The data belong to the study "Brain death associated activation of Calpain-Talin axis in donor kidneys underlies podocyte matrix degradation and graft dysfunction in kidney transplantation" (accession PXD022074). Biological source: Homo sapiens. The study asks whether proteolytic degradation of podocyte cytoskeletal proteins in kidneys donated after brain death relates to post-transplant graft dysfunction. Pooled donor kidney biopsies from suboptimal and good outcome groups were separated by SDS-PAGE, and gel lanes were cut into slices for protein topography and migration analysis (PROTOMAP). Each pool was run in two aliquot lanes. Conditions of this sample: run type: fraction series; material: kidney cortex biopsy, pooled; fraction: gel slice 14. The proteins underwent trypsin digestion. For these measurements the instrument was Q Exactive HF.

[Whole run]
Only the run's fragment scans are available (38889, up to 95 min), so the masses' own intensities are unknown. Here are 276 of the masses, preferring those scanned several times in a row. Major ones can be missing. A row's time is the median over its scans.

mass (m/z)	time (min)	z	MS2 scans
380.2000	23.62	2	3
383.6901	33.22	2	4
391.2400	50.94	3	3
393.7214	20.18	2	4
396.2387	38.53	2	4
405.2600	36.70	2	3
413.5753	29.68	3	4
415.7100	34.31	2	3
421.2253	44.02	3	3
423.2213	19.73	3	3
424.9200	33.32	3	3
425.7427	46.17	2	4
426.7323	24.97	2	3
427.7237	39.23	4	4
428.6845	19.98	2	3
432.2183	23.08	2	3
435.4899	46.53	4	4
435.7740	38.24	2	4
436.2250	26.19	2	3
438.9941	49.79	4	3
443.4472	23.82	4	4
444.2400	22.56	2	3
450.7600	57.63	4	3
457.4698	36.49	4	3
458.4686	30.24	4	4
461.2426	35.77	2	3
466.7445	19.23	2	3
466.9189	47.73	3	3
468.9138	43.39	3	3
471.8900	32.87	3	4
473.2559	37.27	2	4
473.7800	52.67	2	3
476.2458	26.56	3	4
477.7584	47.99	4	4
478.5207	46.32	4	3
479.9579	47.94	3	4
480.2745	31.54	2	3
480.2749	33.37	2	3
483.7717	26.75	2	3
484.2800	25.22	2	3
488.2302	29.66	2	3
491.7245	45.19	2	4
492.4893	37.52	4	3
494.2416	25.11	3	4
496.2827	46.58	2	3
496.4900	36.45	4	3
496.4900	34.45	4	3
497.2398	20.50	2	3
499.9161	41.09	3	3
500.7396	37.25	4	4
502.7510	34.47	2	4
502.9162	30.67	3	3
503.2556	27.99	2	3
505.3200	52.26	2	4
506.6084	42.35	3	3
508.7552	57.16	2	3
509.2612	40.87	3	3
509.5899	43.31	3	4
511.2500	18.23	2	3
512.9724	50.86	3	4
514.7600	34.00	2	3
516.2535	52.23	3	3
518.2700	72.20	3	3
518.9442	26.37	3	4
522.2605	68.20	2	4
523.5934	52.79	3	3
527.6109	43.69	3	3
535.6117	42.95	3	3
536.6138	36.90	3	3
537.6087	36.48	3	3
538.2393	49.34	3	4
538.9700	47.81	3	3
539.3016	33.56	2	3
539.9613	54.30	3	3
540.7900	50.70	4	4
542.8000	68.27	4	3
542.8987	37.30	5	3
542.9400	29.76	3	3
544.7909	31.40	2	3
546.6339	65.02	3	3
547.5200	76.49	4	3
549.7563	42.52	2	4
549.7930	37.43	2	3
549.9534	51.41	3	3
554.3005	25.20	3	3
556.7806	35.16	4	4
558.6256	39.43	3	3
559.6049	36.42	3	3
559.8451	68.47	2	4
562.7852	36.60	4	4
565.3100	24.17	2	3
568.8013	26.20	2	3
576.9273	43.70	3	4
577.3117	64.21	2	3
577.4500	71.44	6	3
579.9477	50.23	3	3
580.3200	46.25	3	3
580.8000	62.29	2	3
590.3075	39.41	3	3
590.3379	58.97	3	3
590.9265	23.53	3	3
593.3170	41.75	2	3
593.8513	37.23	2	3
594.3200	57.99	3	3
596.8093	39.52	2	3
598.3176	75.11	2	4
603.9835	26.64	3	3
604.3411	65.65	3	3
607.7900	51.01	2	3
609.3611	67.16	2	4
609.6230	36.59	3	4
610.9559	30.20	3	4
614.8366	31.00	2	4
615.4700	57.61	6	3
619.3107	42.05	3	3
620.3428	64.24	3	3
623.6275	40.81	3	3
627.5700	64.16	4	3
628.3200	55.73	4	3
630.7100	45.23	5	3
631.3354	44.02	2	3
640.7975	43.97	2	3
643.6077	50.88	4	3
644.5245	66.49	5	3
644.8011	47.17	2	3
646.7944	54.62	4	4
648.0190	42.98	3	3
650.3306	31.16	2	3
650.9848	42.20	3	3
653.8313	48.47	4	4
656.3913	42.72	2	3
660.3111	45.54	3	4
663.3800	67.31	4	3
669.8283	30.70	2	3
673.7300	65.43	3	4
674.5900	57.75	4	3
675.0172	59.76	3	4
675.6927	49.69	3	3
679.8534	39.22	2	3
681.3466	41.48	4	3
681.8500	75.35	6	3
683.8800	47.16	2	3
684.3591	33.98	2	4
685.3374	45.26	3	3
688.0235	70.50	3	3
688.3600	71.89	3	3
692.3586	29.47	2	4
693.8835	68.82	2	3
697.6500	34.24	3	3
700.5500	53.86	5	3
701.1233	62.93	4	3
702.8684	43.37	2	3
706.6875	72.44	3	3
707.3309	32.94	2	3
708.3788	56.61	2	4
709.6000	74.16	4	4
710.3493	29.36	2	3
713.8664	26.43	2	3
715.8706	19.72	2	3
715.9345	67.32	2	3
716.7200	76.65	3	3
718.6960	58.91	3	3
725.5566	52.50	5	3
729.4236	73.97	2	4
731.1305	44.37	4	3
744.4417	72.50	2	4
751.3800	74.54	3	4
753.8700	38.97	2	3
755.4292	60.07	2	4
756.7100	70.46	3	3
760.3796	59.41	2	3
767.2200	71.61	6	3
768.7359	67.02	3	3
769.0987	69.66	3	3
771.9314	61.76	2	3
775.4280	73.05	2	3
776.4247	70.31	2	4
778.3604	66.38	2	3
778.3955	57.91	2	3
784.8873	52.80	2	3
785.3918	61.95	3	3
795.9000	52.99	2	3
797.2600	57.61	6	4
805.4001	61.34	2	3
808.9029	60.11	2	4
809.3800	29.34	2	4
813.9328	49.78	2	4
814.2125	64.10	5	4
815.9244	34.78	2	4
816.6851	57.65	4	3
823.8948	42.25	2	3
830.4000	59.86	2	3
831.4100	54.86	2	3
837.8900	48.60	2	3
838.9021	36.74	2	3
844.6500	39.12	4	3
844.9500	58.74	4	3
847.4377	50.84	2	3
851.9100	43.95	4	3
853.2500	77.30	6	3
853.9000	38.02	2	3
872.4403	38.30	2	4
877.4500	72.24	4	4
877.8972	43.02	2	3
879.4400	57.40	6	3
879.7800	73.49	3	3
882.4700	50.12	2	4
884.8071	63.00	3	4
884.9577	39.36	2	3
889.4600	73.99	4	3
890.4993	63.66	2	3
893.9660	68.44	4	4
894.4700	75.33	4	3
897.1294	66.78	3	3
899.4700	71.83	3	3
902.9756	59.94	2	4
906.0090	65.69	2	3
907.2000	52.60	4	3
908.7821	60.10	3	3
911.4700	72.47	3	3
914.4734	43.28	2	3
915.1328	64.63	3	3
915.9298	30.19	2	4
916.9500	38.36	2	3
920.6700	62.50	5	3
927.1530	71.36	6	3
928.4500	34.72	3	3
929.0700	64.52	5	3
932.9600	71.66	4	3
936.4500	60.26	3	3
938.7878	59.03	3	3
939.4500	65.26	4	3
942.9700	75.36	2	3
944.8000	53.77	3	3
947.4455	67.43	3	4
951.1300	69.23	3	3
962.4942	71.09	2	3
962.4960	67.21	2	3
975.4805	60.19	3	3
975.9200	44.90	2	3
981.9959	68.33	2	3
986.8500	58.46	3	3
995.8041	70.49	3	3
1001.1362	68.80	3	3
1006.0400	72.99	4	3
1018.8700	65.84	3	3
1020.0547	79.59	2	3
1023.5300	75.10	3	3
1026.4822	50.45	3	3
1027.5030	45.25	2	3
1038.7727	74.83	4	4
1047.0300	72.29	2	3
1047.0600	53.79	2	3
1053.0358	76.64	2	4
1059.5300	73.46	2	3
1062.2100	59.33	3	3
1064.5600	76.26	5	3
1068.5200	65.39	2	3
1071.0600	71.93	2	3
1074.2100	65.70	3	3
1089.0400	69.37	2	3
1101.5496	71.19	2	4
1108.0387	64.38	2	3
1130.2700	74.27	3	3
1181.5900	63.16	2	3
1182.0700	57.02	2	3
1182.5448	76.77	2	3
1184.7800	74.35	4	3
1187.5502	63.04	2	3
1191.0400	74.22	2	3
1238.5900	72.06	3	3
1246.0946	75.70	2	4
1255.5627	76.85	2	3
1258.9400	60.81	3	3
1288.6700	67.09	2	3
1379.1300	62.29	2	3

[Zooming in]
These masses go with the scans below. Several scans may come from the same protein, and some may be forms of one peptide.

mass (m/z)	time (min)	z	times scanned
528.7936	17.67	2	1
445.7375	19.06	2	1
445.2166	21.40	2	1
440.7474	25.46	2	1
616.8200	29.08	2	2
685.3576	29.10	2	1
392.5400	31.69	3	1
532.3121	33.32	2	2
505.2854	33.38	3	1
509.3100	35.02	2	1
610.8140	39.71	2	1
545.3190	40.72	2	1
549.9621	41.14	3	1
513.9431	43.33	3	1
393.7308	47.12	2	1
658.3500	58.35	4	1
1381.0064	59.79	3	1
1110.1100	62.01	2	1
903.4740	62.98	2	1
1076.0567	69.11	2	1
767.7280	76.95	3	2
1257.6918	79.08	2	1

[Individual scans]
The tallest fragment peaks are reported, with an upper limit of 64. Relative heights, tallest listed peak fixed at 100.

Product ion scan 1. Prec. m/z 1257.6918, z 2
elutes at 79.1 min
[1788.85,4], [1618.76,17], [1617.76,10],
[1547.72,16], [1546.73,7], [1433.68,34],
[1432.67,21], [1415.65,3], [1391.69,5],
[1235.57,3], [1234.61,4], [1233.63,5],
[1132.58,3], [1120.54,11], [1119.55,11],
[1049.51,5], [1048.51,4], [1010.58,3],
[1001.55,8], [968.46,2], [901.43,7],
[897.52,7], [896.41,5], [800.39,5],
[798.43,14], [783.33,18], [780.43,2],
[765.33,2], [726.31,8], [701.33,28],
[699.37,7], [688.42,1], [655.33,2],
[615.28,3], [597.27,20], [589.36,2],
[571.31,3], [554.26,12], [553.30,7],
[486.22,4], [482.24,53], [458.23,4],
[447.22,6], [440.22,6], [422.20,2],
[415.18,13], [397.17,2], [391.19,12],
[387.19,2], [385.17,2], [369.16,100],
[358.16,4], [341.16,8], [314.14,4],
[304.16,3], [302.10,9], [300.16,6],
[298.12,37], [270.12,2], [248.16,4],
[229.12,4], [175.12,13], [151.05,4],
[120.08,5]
Best candidate: [Acetyl]-LNTSIQVVLLSATMPTDVLEVTK [40%]; alternatively another sequence or form [60%]
From: Eukaryotic initiation factor 4A-II (EIF4A2, Q14240), if the peptide is right
Peaks accounted for: 248.16 y2 | 440.22 b4-18 | 458.23 b4 | 553.30 b5-18 | 571.31 b5 | 589.36 y5 | 688.42 y6 | 699.37 b6 | 780.43 b7-18 | 798.43 b7 | 1001.55 y9 | 1010.58 b9 | 1132.58 y10 | 1233.63 y11 | 1391.69 y13

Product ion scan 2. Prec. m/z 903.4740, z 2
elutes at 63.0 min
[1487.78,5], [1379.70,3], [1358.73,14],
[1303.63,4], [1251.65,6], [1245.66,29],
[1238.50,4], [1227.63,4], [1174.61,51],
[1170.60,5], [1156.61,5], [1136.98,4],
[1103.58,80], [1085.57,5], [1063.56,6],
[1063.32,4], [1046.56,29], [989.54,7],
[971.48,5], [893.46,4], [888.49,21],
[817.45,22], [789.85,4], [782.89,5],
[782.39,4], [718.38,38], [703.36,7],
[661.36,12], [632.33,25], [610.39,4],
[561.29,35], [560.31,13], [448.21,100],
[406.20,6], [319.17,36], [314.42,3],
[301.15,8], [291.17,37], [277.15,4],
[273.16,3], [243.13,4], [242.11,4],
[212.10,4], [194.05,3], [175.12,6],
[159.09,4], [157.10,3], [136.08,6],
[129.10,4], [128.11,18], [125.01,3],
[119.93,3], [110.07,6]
Best candidate: [Acetyl]-IYELAAGGTAVGTGLNTR [85%]; alternatively another sequence or form [15%]
From: Fumarate hydratase, mitochondrial (FH, P07954)
Peaks accounted for: 128.11 a1 | 129.10 internal VG-28 | 136.08 immonium Y | 157.10 internal VG | 175.12 y1 | 243.13 internal EL | 291.17 a2 | 301.15 b2-18 | 319.17 b2 | 406.20 internal YEL | 448.21 b3 | 560.31 y5 | 561.29 b4 | 632.33 b5 | 661.36 y6 | 703.36 b6 | 718.38 y7 | 817.45 y8 | 888.49 y9 | 971.48 b10-18 | 989.54 y10 | 1046.56 y11 | 1085.57 y12-18 | 1103.58 y12 | 1156.61 y13-18 | 1174.61 y13 | 1227.63 y14-18 | 1245.66 y14 | 1358.73 y15 | 1487.78 y16

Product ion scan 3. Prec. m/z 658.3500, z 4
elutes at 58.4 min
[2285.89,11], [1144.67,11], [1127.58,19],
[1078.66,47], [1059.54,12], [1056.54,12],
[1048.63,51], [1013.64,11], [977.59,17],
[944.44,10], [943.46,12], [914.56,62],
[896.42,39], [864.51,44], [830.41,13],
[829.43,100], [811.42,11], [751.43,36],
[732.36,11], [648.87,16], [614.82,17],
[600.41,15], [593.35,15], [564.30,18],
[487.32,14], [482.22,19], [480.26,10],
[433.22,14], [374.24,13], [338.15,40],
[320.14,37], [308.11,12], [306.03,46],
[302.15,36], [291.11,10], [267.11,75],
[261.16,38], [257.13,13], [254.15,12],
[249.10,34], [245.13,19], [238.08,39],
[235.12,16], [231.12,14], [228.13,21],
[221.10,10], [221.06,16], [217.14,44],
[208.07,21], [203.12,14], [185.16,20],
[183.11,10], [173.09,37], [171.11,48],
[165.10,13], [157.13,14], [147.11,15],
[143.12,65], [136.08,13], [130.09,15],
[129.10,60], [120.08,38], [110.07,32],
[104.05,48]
Best candidate: INKLM[Oxidation]NESLMLVTALNPHIGYDK [70%]; alternatively INKLMNESLM[Oxidation]LVTALNPHIGYDK [20%]
From: Fumarate hydratase, mitochondrial (FH, P07954)
Peaks accounted for (top candidate): 104.05 immonium M | 110.07 immonium H | 129.10 y1-18 | 130.09 y1-17 | 136.08 immonium Y | 147.11 y1 | 228.13 b2 | 482.22 y4 | 564.30 y10^2+ | 614.82 y11^2+ | 732.36 y6 | 811.42 y7-18 | 829.43 y7 | 943.46 y8 | 1056.54 y9 | 1059.54 b9 | 1127.58 y10

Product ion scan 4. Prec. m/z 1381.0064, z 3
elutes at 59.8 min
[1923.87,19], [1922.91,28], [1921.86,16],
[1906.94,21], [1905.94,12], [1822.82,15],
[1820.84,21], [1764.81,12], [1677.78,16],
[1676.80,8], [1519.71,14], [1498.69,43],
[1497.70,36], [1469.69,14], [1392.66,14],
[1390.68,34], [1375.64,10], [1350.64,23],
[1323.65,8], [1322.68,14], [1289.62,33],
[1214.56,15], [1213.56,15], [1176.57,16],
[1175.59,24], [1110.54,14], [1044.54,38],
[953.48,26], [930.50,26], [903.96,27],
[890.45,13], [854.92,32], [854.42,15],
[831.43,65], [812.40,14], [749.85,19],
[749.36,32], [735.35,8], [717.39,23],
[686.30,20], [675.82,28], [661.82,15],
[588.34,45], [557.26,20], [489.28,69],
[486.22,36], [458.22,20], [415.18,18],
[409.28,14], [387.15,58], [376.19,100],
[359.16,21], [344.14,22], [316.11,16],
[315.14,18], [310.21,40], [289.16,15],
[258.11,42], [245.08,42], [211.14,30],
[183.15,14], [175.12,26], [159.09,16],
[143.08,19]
Best candidate: AADEVAEGKLNDHFPLVVWQTGSGTQTNMNVNEVISNR [99%]
From: Fumarate hydratase, mitochondrial (FH, P07954)
Peaks accounted for: 143.08 b2 | 159.09 immonium W | 175.12 y1 | 183.15 internal PL-28 | 211.14 internal PL | 245.08 internal DE | 258.11 b3 | 289.16 y2 | 310.21 internal PLV | 315.14 internal WQ | 316.11 internal ADE | 344.14 internal DEV | 376.19 y3 | 387.15 b4 | 409.28 internal PLVV | 415.18 internal ADEV | 458.22 a5 | 486.22 b5 | 489.28 y4 | 557.26 b6 | 588.34 y5 | 675.82 b13^2+ | 686.30 b7 | 717.39 y6 | 749.36 b14^2+ | 831.43 y7 | 854.42 b16^2+ | 903.96 b17^2+ | 930.50 y8 | 953.48 b18^2+ | 1044.54 y9 | 1175.59 y10 | 1213.56 b12 | 1214.56 b12 isotope | 1289.62 y11 | 1350.64 b13 | 1390.68 y12 | 1497.70 b14 | 1498.69 b14 isotope | 1676.80 y15 | 1820.84 y17

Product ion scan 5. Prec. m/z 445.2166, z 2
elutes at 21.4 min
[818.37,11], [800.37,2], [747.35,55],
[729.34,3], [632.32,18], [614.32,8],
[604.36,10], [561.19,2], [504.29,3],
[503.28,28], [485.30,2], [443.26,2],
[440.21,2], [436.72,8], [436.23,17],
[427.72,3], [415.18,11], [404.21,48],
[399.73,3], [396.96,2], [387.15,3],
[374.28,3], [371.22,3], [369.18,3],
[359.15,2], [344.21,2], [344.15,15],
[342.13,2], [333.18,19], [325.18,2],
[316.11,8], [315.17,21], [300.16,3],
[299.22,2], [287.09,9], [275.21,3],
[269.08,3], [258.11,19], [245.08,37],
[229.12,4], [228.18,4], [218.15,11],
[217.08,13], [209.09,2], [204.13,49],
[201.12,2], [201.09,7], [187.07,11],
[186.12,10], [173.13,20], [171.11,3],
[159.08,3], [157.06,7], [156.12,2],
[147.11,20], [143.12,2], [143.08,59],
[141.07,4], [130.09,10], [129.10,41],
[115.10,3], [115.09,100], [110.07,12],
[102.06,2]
Against scan 4, this peptide measures about 3251.58 Da lighter. Recurring here: that scan's b2, b3 and b4.
Best candidate: AADEVAEGK [99%]
From: Fumarate hydratase, mitochondrial (FH, P07954)
Peaks accounted for: 102.06 immonium E | 115.09 a2 | 129.10 y1-18 | 130.09 y1-17 | 143.08 b2 | 143.12 internal VA-28 | 147.11 y1 | 159.08 internal AD-28 | 171.11 internal VA | 186.12 y2-18 | 187.07 internal AD | 201.09 internal AE | 201.12 internal EV-28 | 204.13 y2 | 217.08 internal DE-28 | 229.12 internal EV | 245.08 internal DE | 258.11 b3 | 300.16 internal EVA | 315.17 y3-18 | 316.11 internal ADE | 333.18 y3 | 344.15 internal DEV | 359.15 a4 | 387.15 b4 | 404.21 y4 | 415.18 internal ADEV | 503.28 y5 | 614.32 y6-18 | 632.32 y6 | 729.34 y7-18 | 747.35 y7 | 800.37 y8-18

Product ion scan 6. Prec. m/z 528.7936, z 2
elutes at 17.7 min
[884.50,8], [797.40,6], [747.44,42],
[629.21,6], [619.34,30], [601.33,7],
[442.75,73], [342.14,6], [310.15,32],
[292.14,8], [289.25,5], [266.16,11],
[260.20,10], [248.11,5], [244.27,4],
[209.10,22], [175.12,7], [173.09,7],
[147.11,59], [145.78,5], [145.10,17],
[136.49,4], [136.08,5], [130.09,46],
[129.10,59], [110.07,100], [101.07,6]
Best candidate: TAHKNGSTLK [99%]
From: Fumarate hydratase, mitochondrial (FH, P07954)
Peaks accounted for: 110.07 immonium H | 129.10 y1-18 | 130.09 y1-17 | 145.10 a2 | 147.11 y1 | 173.09 b2 | 209.10 internal AH | 260.20 y2 | 266.16 internal HK | 292.14 b3-18 | 310.15 b3 | 442.75 y8^2+ | 601.33 y6-18 | 619.34 y6 | 747.44 y7 | 797.40 b8 | 884.50 y8

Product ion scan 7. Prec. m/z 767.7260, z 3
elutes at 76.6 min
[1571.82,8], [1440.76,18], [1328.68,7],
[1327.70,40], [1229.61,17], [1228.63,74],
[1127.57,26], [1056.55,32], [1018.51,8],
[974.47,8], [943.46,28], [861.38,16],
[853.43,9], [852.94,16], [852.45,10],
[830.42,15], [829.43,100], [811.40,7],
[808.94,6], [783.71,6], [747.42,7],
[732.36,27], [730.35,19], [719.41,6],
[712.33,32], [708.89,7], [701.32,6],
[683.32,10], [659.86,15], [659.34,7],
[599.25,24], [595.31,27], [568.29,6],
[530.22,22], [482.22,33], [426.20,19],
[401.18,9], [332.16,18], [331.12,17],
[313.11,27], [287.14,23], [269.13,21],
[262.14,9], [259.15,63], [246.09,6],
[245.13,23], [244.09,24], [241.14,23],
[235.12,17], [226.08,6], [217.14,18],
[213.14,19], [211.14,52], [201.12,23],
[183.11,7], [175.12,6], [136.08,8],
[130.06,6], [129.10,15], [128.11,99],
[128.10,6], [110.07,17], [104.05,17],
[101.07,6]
Best candidate: [Acetyl]-LMNESLMLVTALNPHIGYDK [85%]; alternatively another sequence or form [15%]
From: Fumarate hydratase, mitochondrial (FH, P07954)
Peaks accounted for: 104.05 immonium M | 110.07 immonium H | 128.11 a1 | 129.10 y1-18 | 136.08 immonium Y | 183.11 internal SL-18 | 201.12 internal SL | 217.14 internal LM-28 | 226.08 internal NE-18 | 235.12 internal PH | 244.09 internal NE | 245.13 internal LM | 246.09 internal MN | 259.15 a2 | 262.14 y2 | 269.13 b2-18 | 287.14 b2 | 313.11 internal NES-18 | 331.12 internal NES | 332.16 internal SLM | 401.18 b3 | 482.22 y4 | 530.22 b4 | 568.29 internal PHIGY | 595.31 y5 | 599.25 b5-18 | 712.33 b6-18 | 730.35 b6 | 732.36 y6 | 811.40 y7-18 | 829.43 y7 | 861.38 b7 | 943.46 y8 | 974.47 b8 | 1056.55 y9 | 1127.57 y10 | 1228.63 y11 | 1327.70 y12 | 1440.76 y13 | 1571.82 y14

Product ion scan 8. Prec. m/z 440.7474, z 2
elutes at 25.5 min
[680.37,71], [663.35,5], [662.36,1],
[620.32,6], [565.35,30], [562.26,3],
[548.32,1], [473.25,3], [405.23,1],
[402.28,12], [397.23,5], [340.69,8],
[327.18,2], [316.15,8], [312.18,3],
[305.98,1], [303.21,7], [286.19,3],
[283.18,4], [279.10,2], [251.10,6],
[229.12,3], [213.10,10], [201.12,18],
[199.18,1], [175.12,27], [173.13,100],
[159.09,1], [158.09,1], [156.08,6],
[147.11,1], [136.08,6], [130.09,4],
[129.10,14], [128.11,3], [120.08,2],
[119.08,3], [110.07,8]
Best candidate: SLDYVKR [99%]
From: LanC-like protein 2 (LANCL2, Q9NS86)
Peaks accounted for: 136.08 immonium Y | 158.09 y1-17 | 173.13 a2 | 175.12 y1 | 201.12 b2 | 229.12 internal LD | 251.10 internal DY-28 | 279.10 internal DY | 283.18 y4^2+ | 286.19 y2-17 | 303.21 y2 | 316.15 b3 | 340.69 y5^2+ | 397.23 y6^2+ | 402.28 y3 | 548.32 y4-17 | 565.35 y4 | 662.36 y5-18 | 663.35 y5-17 | 680.37 y5

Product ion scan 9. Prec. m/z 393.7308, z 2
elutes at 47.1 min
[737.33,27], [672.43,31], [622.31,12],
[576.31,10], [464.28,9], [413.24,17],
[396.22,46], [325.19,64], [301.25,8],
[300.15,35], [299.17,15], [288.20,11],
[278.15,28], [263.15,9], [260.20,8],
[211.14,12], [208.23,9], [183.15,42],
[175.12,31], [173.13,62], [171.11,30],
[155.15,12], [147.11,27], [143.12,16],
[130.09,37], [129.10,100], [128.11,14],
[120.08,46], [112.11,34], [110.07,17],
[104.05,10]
Best candidate: [Delta:H(2)C(2)]-IANAIMK [90%]
From: Fumarate hydratase, mitochondrial (FH, P07954)
Peaks accounted for: 104.05 immonium M | 112.11 a1 | 129.10 y1-18 | 130.09 y1-17 | 147.11 y1 | 183.15 a2 | 211.14 b2 | 278.15 y2 | 299.17 internal NAI | 325.19 b3 | 396.22 b4 | 576.31 y5

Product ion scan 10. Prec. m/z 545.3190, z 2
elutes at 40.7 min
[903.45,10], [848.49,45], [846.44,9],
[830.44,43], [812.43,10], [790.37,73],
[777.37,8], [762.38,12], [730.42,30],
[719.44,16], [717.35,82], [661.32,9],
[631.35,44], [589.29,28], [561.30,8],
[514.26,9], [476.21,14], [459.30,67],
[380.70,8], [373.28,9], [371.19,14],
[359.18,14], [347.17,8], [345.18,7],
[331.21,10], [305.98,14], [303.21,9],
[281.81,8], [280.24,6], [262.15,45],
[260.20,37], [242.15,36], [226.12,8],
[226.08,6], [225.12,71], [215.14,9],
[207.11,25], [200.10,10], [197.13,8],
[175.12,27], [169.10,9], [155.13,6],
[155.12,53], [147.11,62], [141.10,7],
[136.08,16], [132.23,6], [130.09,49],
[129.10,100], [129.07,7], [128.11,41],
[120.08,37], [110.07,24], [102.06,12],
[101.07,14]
Best candidate: [Delta:H(2)C(2)]-SKEFAQIIK [75%]; alternatively another sequence or form [25%]
From: Fumarate hydratase, mitochondrial (FH, P07954), if the peptide is right
Peaks accounted for: 101.07 immonium Q | 102.06 immonium E | 120.08 immonium F | 129.10 y1-18 | 130.09 y1-17 | 147.11 y1 | 200.10 internal AQ | 225.12 b2-17 | 242.15 b2 | 260.20 y2 | 347.17 internal FAQ | 359.18 b6^2+ | 371.19 b3 | 373.28 y3 | 476.21 internal EFAQ | 589.29 b5 | 717.35 b6 | 719.44 y6 | 812.43 b7-18 | 830.44 b7 | 848.49 y7

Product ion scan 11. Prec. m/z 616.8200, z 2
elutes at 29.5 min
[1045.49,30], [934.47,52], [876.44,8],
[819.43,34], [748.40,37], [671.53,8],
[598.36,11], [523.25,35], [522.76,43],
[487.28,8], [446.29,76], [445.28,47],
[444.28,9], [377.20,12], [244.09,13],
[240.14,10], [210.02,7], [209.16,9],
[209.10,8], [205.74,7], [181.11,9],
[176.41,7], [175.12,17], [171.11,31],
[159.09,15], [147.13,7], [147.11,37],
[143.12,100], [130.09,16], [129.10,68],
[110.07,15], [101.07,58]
Best candidate: GLQDAGWKTEK [99%]
From: RUS family member 1 (RUSF1, Q96GQ5)
Peaks accounted for: 101.07 immonium Q | 129.10 y1-18 | 130.09 y1-17 | 143.12 a2 | 147.11 y1 | 159.09 immonium W | 171.11 b2 | 244.09 internal QD | 377.20 y3 | 487.28 y4-18 | 522.76 y9-18^2+ | 523.25 y9-17^2+ | 748.40 y6 | 819.43 y7 | 934.47 y8 | 1045.49 y9-17

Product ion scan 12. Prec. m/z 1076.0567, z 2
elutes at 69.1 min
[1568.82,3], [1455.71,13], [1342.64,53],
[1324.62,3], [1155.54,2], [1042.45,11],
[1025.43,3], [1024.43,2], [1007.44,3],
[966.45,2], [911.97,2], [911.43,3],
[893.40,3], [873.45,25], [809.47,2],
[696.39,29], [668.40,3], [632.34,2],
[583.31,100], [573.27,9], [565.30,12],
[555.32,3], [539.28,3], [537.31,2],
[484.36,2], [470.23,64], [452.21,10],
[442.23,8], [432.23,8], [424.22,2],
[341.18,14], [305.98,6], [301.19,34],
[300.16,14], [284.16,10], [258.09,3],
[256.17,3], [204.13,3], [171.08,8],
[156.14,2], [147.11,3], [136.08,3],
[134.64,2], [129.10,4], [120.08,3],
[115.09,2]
Best candidate: [Delta:H(2)C(2)]-SGLGELILPENEPGSSIMPGK [90%]
From: Fumarate hydratase, mitochondrial (FH, P07954)
Peaks accounted for: 129.10 y1-18 | 147.11 y1 | 171.08 b2 | 204.13 y2 | 256.17 a3 | 284.16 b3 | 300.16 internal LGE | 301.19 y3 | 341.18 b4 | 432.23 y4 | 442.23 a5 | 452.21 b5-18 | 470.23 b5 | 565.30 b6-18 | 573.27 internal PGSSIM | 583.31 b6 | 632.34 y6 | 668.40 a7 | 696.39 b7 | 873.45 y9 | 1324.62 y13-18 | 1342.64 y13 | 1455.71 y14

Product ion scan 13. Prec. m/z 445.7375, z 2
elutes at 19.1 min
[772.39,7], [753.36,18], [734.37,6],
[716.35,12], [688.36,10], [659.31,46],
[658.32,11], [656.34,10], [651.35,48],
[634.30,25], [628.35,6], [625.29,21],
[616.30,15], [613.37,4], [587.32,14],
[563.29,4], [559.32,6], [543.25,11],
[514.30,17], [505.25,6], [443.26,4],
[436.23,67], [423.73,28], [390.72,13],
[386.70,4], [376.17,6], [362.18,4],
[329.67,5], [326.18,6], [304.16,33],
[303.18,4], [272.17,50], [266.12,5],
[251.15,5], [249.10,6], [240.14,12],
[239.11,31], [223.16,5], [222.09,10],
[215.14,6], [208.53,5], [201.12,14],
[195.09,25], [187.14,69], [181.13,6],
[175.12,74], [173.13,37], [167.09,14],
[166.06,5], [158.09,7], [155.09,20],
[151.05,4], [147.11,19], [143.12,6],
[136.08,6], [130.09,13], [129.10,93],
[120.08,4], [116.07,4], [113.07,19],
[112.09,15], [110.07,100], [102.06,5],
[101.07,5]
Best candidate: TLSREER [80%]; alternatively another sequence or form [20%]
From: LanC-like protein 2 (LANCL2, Q9NS86), if the peptide is right
Peaks accounted for: 102.06 immonium E | 112.09 immonium R-17 | 158.09 y1-17 | 175.12 y1 | 187.14 a2 | 215.14 b2 | 304.16 y2 | 329.67 y5-18^2+ | 386.70 y6-17^2+ | 559.32 a5 | 587.32 b5 | 658.32 y5-18 | 659.31 y5-17 | 688.36 a6 | 716.35 b6 | 772.39 y6-17

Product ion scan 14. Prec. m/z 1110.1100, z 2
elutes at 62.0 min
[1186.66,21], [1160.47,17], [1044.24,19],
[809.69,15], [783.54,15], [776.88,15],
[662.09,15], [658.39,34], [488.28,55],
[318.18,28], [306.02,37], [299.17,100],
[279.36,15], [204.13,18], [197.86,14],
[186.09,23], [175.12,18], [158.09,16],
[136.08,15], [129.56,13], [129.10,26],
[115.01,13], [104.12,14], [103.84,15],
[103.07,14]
Best candidate: NAIIDDYKVTSQVLGLGINGK selected as M+1 [90%]
From: MAP kinase-activated protein kinase 2 (MAPKAPK2, P49137)
Peaks accounted for: 129.10 y1-18 | 136.08 immonium Y | 158.09 a2 | 186.09 b2 | 204.13 y2 | 299.17 b3 | 318.18 y3 | 488.28 y5 | 658.39 y7 | 1186.66 y12

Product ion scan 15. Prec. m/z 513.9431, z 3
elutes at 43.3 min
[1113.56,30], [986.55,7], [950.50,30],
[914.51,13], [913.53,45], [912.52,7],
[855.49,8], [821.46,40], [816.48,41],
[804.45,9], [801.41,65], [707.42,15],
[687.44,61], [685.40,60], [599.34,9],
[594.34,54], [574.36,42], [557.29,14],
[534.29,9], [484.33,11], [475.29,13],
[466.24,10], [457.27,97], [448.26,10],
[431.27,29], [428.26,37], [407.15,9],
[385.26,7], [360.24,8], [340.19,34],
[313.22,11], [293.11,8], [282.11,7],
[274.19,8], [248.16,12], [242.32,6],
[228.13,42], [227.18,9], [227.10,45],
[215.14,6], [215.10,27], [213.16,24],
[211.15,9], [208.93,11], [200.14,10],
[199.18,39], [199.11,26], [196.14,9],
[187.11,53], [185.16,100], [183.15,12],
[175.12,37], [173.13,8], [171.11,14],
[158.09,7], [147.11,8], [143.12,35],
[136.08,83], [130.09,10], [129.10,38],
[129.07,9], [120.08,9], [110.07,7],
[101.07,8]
Best candidate: IVDVYENLYAGRK [99%]
From: MAP kinase-activated protein kinase 2 (MAPKAPK2, P49137)
Peaks accounted for: 129.10 y1-18 | 130.09 y1-17 | 136.08 immonium Y | 147.11 y1 | 185.16 a2 | 213.16 b2 | 360.24 y3 | 407.15 internal YEN | 431.27 y4 | 557.29 y9^2+ | 594.34 y5 | 707.42 y6 | 804.45 y7-17 | 821.46 y7 | 950.50 y8 | 1113.56 y9
Probably mixed in: LPEIVVQTK/2 at m/z 513.81, with 211.15 b2 | 248.16 y2 | 340.19 b3 | 475.29 y4 | 574.36 y5 | 687.44 y6 | 816.48 y7

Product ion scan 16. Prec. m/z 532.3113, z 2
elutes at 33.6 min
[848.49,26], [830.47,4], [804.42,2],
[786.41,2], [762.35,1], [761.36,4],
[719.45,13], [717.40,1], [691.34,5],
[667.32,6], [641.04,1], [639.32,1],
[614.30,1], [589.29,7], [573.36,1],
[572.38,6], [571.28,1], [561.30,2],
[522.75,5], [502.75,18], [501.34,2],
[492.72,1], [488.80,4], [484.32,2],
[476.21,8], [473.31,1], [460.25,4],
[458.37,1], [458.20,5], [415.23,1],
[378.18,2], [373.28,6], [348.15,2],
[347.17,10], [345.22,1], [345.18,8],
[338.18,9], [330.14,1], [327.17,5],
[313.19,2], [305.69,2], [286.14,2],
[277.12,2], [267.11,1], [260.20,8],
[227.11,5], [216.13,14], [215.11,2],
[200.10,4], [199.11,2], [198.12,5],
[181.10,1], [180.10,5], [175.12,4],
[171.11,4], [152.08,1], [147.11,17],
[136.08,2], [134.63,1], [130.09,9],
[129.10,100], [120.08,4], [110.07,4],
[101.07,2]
Best candidate: SKEFAQIIK [99%]
From: Fumarate hydratase, mitochondrial (FH, P07954)
Peaks accounted for: 101.07 immonium Q | 120.08 immonium F | 129.10 y1-18 | 130.09 y1-17 | 147.11 y1 | 198.12 b2-18 | 199.11 b2-17 | 216.13 b2 | 260.20 y2 | 313.19 internal AQI | 327.17 b3-18 | 345.18 b3 | 347.17 internal FAQ | 348.15 internal EFA | 373.28 y3 | 460.25 internal FAQI | 484.32 y4-17 | 488.80 y8^2+ | 501.34 y4 | 572.38 y5 | 691.34 b6 | 719.45 y6 | 786.41 b7-18 | 804.42 b7 | 848.49 y7

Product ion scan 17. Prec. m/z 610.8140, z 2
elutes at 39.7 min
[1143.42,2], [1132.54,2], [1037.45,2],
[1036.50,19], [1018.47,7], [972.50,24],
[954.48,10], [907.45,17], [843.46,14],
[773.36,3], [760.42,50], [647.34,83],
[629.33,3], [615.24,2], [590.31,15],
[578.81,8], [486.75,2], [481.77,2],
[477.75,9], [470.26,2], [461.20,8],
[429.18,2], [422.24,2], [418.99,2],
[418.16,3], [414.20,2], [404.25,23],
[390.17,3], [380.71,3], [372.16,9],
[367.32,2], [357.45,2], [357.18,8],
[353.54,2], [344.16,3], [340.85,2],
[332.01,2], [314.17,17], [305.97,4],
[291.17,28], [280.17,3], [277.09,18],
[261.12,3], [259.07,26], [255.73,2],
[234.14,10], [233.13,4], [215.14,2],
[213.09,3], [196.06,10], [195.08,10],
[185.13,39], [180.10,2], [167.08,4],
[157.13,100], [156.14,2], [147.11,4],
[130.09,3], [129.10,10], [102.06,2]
Best candidate: AIEM[Oxidation]LGGELGSK [99%]
From: Fumarate hydratase, mitochondrial (FH, P07954)
Peaks accounted for: 102.06 immonium E | 129.10 y1-18 | 130.09 y1-17 | 147.11 y1 | 157.13 a2 | 185.13 b2 | 233.13 internal M[Oxidation]L-28 | 234.14 y2 | 259.07 internal EM[Oxidation]-18 | 261.12 internal M[Oxidation]L | 277.09 internal EM[Oxidation] | 291.17 y3 | 314.17 b3 | 357.18 internal LGGE | 372.16 internal IEM[Oxidation]-18 | 380.71 y8^2+ | 390.17 internal IEM[Oxidation] | 404.25 y4 | 461.20 b4 | 578.81 precursor-64^2+ | 590.31 y6 | 629.33 y7-18 | 647.34 y7 | 760.42 y8 | 843.46 y9-64 | 907.45 y9 | 972.50 y10-64 | 1036.50 y10

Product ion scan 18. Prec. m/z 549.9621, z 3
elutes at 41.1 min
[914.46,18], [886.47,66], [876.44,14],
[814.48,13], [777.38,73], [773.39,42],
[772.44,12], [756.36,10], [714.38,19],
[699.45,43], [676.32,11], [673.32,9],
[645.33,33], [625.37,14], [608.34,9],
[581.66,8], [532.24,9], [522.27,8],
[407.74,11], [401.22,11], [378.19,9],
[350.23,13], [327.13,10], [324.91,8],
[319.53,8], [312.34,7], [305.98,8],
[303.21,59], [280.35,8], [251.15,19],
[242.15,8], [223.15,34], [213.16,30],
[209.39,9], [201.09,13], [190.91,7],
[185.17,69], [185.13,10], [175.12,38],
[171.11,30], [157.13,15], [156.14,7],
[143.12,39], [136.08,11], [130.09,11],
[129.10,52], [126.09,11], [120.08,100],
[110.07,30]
Best candidate: [Acetyl]-KGVAINFVTEEDKR [25%]; alternatively another sequence or form [75%]
From: Eukaryotic initiation factor 4A-II (EIF4A2, Q14240), if the peptide is right
Peaks accounted for: 120.08 immonium F | 143.12 a1 | 171.11 b1 | 175.12 y1 | 303.21 y2 | 401.22 y3-17 | 608.34 b6-17 | 625.37 b6 | 676.32 y5 | 772.44 b7 | 777.38 y6 | 876.44 y7

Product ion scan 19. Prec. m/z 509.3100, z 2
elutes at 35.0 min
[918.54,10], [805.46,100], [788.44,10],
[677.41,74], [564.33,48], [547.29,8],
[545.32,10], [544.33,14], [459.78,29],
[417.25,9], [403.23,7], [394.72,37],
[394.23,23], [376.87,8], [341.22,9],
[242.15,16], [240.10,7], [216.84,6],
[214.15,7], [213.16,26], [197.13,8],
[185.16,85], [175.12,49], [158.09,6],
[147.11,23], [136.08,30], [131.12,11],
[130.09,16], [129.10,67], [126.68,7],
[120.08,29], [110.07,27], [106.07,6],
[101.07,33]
Best candidate: VLQIFNKR [90%]
From: MAP kinase-activated protein kinase 2 (MAPKAPK2, P49137)
Peaks accounted for: 101.07 immonium Q | 120.08 immonium F | 158.09 y1-17 | 175.12 y1 | 185.16 a2 | 213.16 b2 | 214.15 internal LQ-28 | 242.15 internal LQ | 341.22 b3 | 394.72 y6-17^2+ | 403.23 y6^2+ | 417.25 y3 | 459.78 y7^2+ | 547.29 y4-17 | 564.33 y4 | 677.41 y5 | 788.44 y6-17 | 805.46 y6 | 918.54 y7

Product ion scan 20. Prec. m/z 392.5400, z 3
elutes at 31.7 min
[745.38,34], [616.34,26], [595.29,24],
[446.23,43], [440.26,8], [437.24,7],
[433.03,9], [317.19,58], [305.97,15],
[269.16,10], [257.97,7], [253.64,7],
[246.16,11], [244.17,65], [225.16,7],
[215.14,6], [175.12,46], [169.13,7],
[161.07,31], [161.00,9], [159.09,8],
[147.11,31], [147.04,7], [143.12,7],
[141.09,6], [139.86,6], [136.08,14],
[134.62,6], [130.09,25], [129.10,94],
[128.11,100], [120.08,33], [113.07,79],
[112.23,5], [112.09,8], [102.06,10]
Best candidate: KKTEEENAAR [99%]
From: Microtubule-associated protein 9 (MAP9, Q49MG5)
Peaks accounted for: 102.06 immonium E | 112.09 immonium R-17 | 129.10 b2^2+ | 175.12 y1 | 246.16 y2 | 317.19 y3 | 616.34 b5 | 745.38 b6

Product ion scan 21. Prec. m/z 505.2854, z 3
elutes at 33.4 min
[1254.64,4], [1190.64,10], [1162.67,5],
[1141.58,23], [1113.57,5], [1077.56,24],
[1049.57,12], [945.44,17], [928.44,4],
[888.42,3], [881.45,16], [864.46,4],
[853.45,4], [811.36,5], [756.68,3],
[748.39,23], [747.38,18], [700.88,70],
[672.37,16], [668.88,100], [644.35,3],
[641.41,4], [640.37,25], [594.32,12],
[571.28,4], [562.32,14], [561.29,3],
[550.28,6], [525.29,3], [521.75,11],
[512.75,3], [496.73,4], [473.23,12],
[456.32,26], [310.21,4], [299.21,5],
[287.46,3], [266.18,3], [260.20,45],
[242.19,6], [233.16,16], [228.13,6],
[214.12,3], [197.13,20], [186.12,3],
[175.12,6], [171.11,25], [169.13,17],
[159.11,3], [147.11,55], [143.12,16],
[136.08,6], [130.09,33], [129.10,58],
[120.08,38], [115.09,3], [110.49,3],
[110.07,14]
Best candidate: IGGVTERM[Oxidation]PTPVIK [99%]
From: Fumarate hydratase, mitochondrial (FH, P07954)
Peaks accounted for: 129.10 y1-18 | 130.09 y1-17 | 143.12 a2 | 147.11 y1 | 171.11 b2 | 214.12 internal GGV | 228.13 b3 | 242.19 y2-18 | 260.20 y2 | 310.21 internal PVI | 456.32 y4 | 594.32 y10^2+ | 640.37 y12-64^2+ | 668.88 y13-64^2+ | 672.37 y12^2+ | 700.88 y13^2+

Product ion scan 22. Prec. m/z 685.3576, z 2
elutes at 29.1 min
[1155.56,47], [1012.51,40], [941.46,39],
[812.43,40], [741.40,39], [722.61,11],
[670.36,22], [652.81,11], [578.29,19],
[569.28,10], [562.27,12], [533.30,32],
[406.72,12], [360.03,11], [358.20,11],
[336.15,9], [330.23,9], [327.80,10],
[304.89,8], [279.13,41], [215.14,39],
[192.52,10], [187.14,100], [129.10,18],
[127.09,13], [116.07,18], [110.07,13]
Best candidate: RRDEAAAAAGAGPR selected as M+1 [85%]; alternatively another sequence or form [15%]
From: Intracellular hyaluronan-binding protein 4 (HABP4, Q5JVS0)
Peaks accounted for: 406.72 y10^2+ | 670.36 y8 | 741.40 y9 | 812.43 y10 | 941.46 y11

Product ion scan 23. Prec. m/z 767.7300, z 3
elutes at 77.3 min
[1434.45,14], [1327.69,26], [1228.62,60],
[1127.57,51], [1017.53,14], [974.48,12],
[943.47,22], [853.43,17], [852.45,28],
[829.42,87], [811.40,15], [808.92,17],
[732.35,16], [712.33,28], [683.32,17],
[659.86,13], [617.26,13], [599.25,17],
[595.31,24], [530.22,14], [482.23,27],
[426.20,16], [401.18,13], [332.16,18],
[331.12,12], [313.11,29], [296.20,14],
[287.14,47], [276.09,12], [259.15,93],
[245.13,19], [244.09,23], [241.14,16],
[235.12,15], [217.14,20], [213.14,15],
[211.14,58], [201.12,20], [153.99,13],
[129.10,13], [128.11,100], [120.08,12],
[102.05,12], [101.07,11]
The same precursor as scan 7. A modification may sit on another residue here, which would move the fragments between the two sites. Shared peaks include that scan's b8, y4, y5, y7, y8, y10, y11 and y12.
Best candidate: [Delta:H(2)C(2)]-LM[Oxidation]NESLMLVTALNPHIGYDK [90%]
From: Fumarate hydratase, mitochondrial (FH, P07954)
Peaks accounted for: 102.05 immonium E | 129.10 y1-18 | 201.12 internal SL | 235.12 internal PH | 244.09 internal NE | 259.15 a2 | 287.14 b2 | 313.11 internal NES-18 | 331.12 internal NES | 332.16 internal SLM | 401.18 b3 | 482.23 y4 | 530.22 b4 | 595.31 y5 | 599.25 b5-18 | 617.26 b5 | 712.33 b6-18 | 811.40 y7-18 | 829.42 y7 | 943.47 y8 | 974.48 b8 | 1127.57 y10 | 1228.62 y11 | 1327.69 y12

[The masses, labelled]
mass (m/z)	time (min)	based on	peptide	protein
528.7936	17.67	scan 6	TAHKNGSTLK	FH
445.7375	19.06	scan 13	TLSREER (uncertain)	LANCL2, if the peptide is right
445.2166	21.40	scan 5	AADEVAEGK	FH
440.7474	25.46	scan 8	SLDYVKR	LANCL2
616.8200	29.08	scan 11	GLQDAGWKTEK	RUSF1
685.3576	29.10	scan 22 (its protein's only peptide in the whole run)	RRDEAAAAAGAGPR selected as M+1	HABP4 (rests on one peptide)
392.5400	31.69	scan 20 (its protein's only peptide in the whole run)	KKTEEENAAR	MAP9 (rests on one peptide)
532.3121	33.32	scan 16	SKEFAQIIK	FH
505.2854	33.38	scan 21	IGGVTERM[Oxidation]PTPVIK	FH
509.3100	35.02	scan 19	VLQIFNKR	MAPKAPK2
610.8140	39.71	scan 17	AIEM[Oxidation]LGGELGSK	FH
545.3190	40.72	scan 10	[Delta:H(2)C(2)]-SKEFAQIIK (uncertain)	FH, if the peptide is right
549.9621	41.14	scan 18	[Acetyl]-KGVAINFVTEEDKR (only a guess)	EIF4A2, if the peptide is right
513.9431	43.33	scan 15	IVDVYENLYAGRK	MAPKAPK2
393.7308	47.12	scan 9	[Delta:H(2)C(2)]-IANAIMK	FH
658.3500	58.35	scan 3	INKLM[Oxidation]NESLMLVTALNPHIGYDK (site uncertain)	FH
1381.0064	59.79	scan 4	AADEVAEGKLNDHFPLVVWQTGSGTQTNMNVNEVISNR	FH
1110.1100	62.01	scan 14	NAIIDDYKVTSQVLGLGINGK selected as M+1	MAPKAPK2
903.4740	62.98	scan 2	[Acetyl]-IYELAAGGTAVGTGLNTR	FH
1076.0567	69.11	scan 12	[Delta:H(2)C(2)]-SGLGELILPENEPGSSIMPGK	FH
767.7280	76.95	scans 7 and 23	[Delta:H(2)C(2)]-LM[Oxidation]NESLMLVTALNPHIGYDK	FH
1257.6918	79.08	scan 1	[Acetyl]-LNTSIQVVLLSATMPTDVLEVTK (only a guess)	EIF4A2, if the peptide is right

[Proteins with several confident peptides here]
- Scans 2, 3, 4, 5, 6, 7, 9, 12, 16, 17, 21 and 23: 11 peptides of Fumarate hydratase, mitochondrial (FH, P07954). These scans cover residues 81-94, 116-172, 222-230, 269-286, 351-371, 445-467 and 474-483 of its 510 residues. Scan 10 may belong here too.
- Scans 14, 15 and 19: 3 peptides of MAP kinase-activated protein kinase 2 (MAPKAPK2, P49137). These scans cover residues 57-85 and 120-132 of its 400 residues.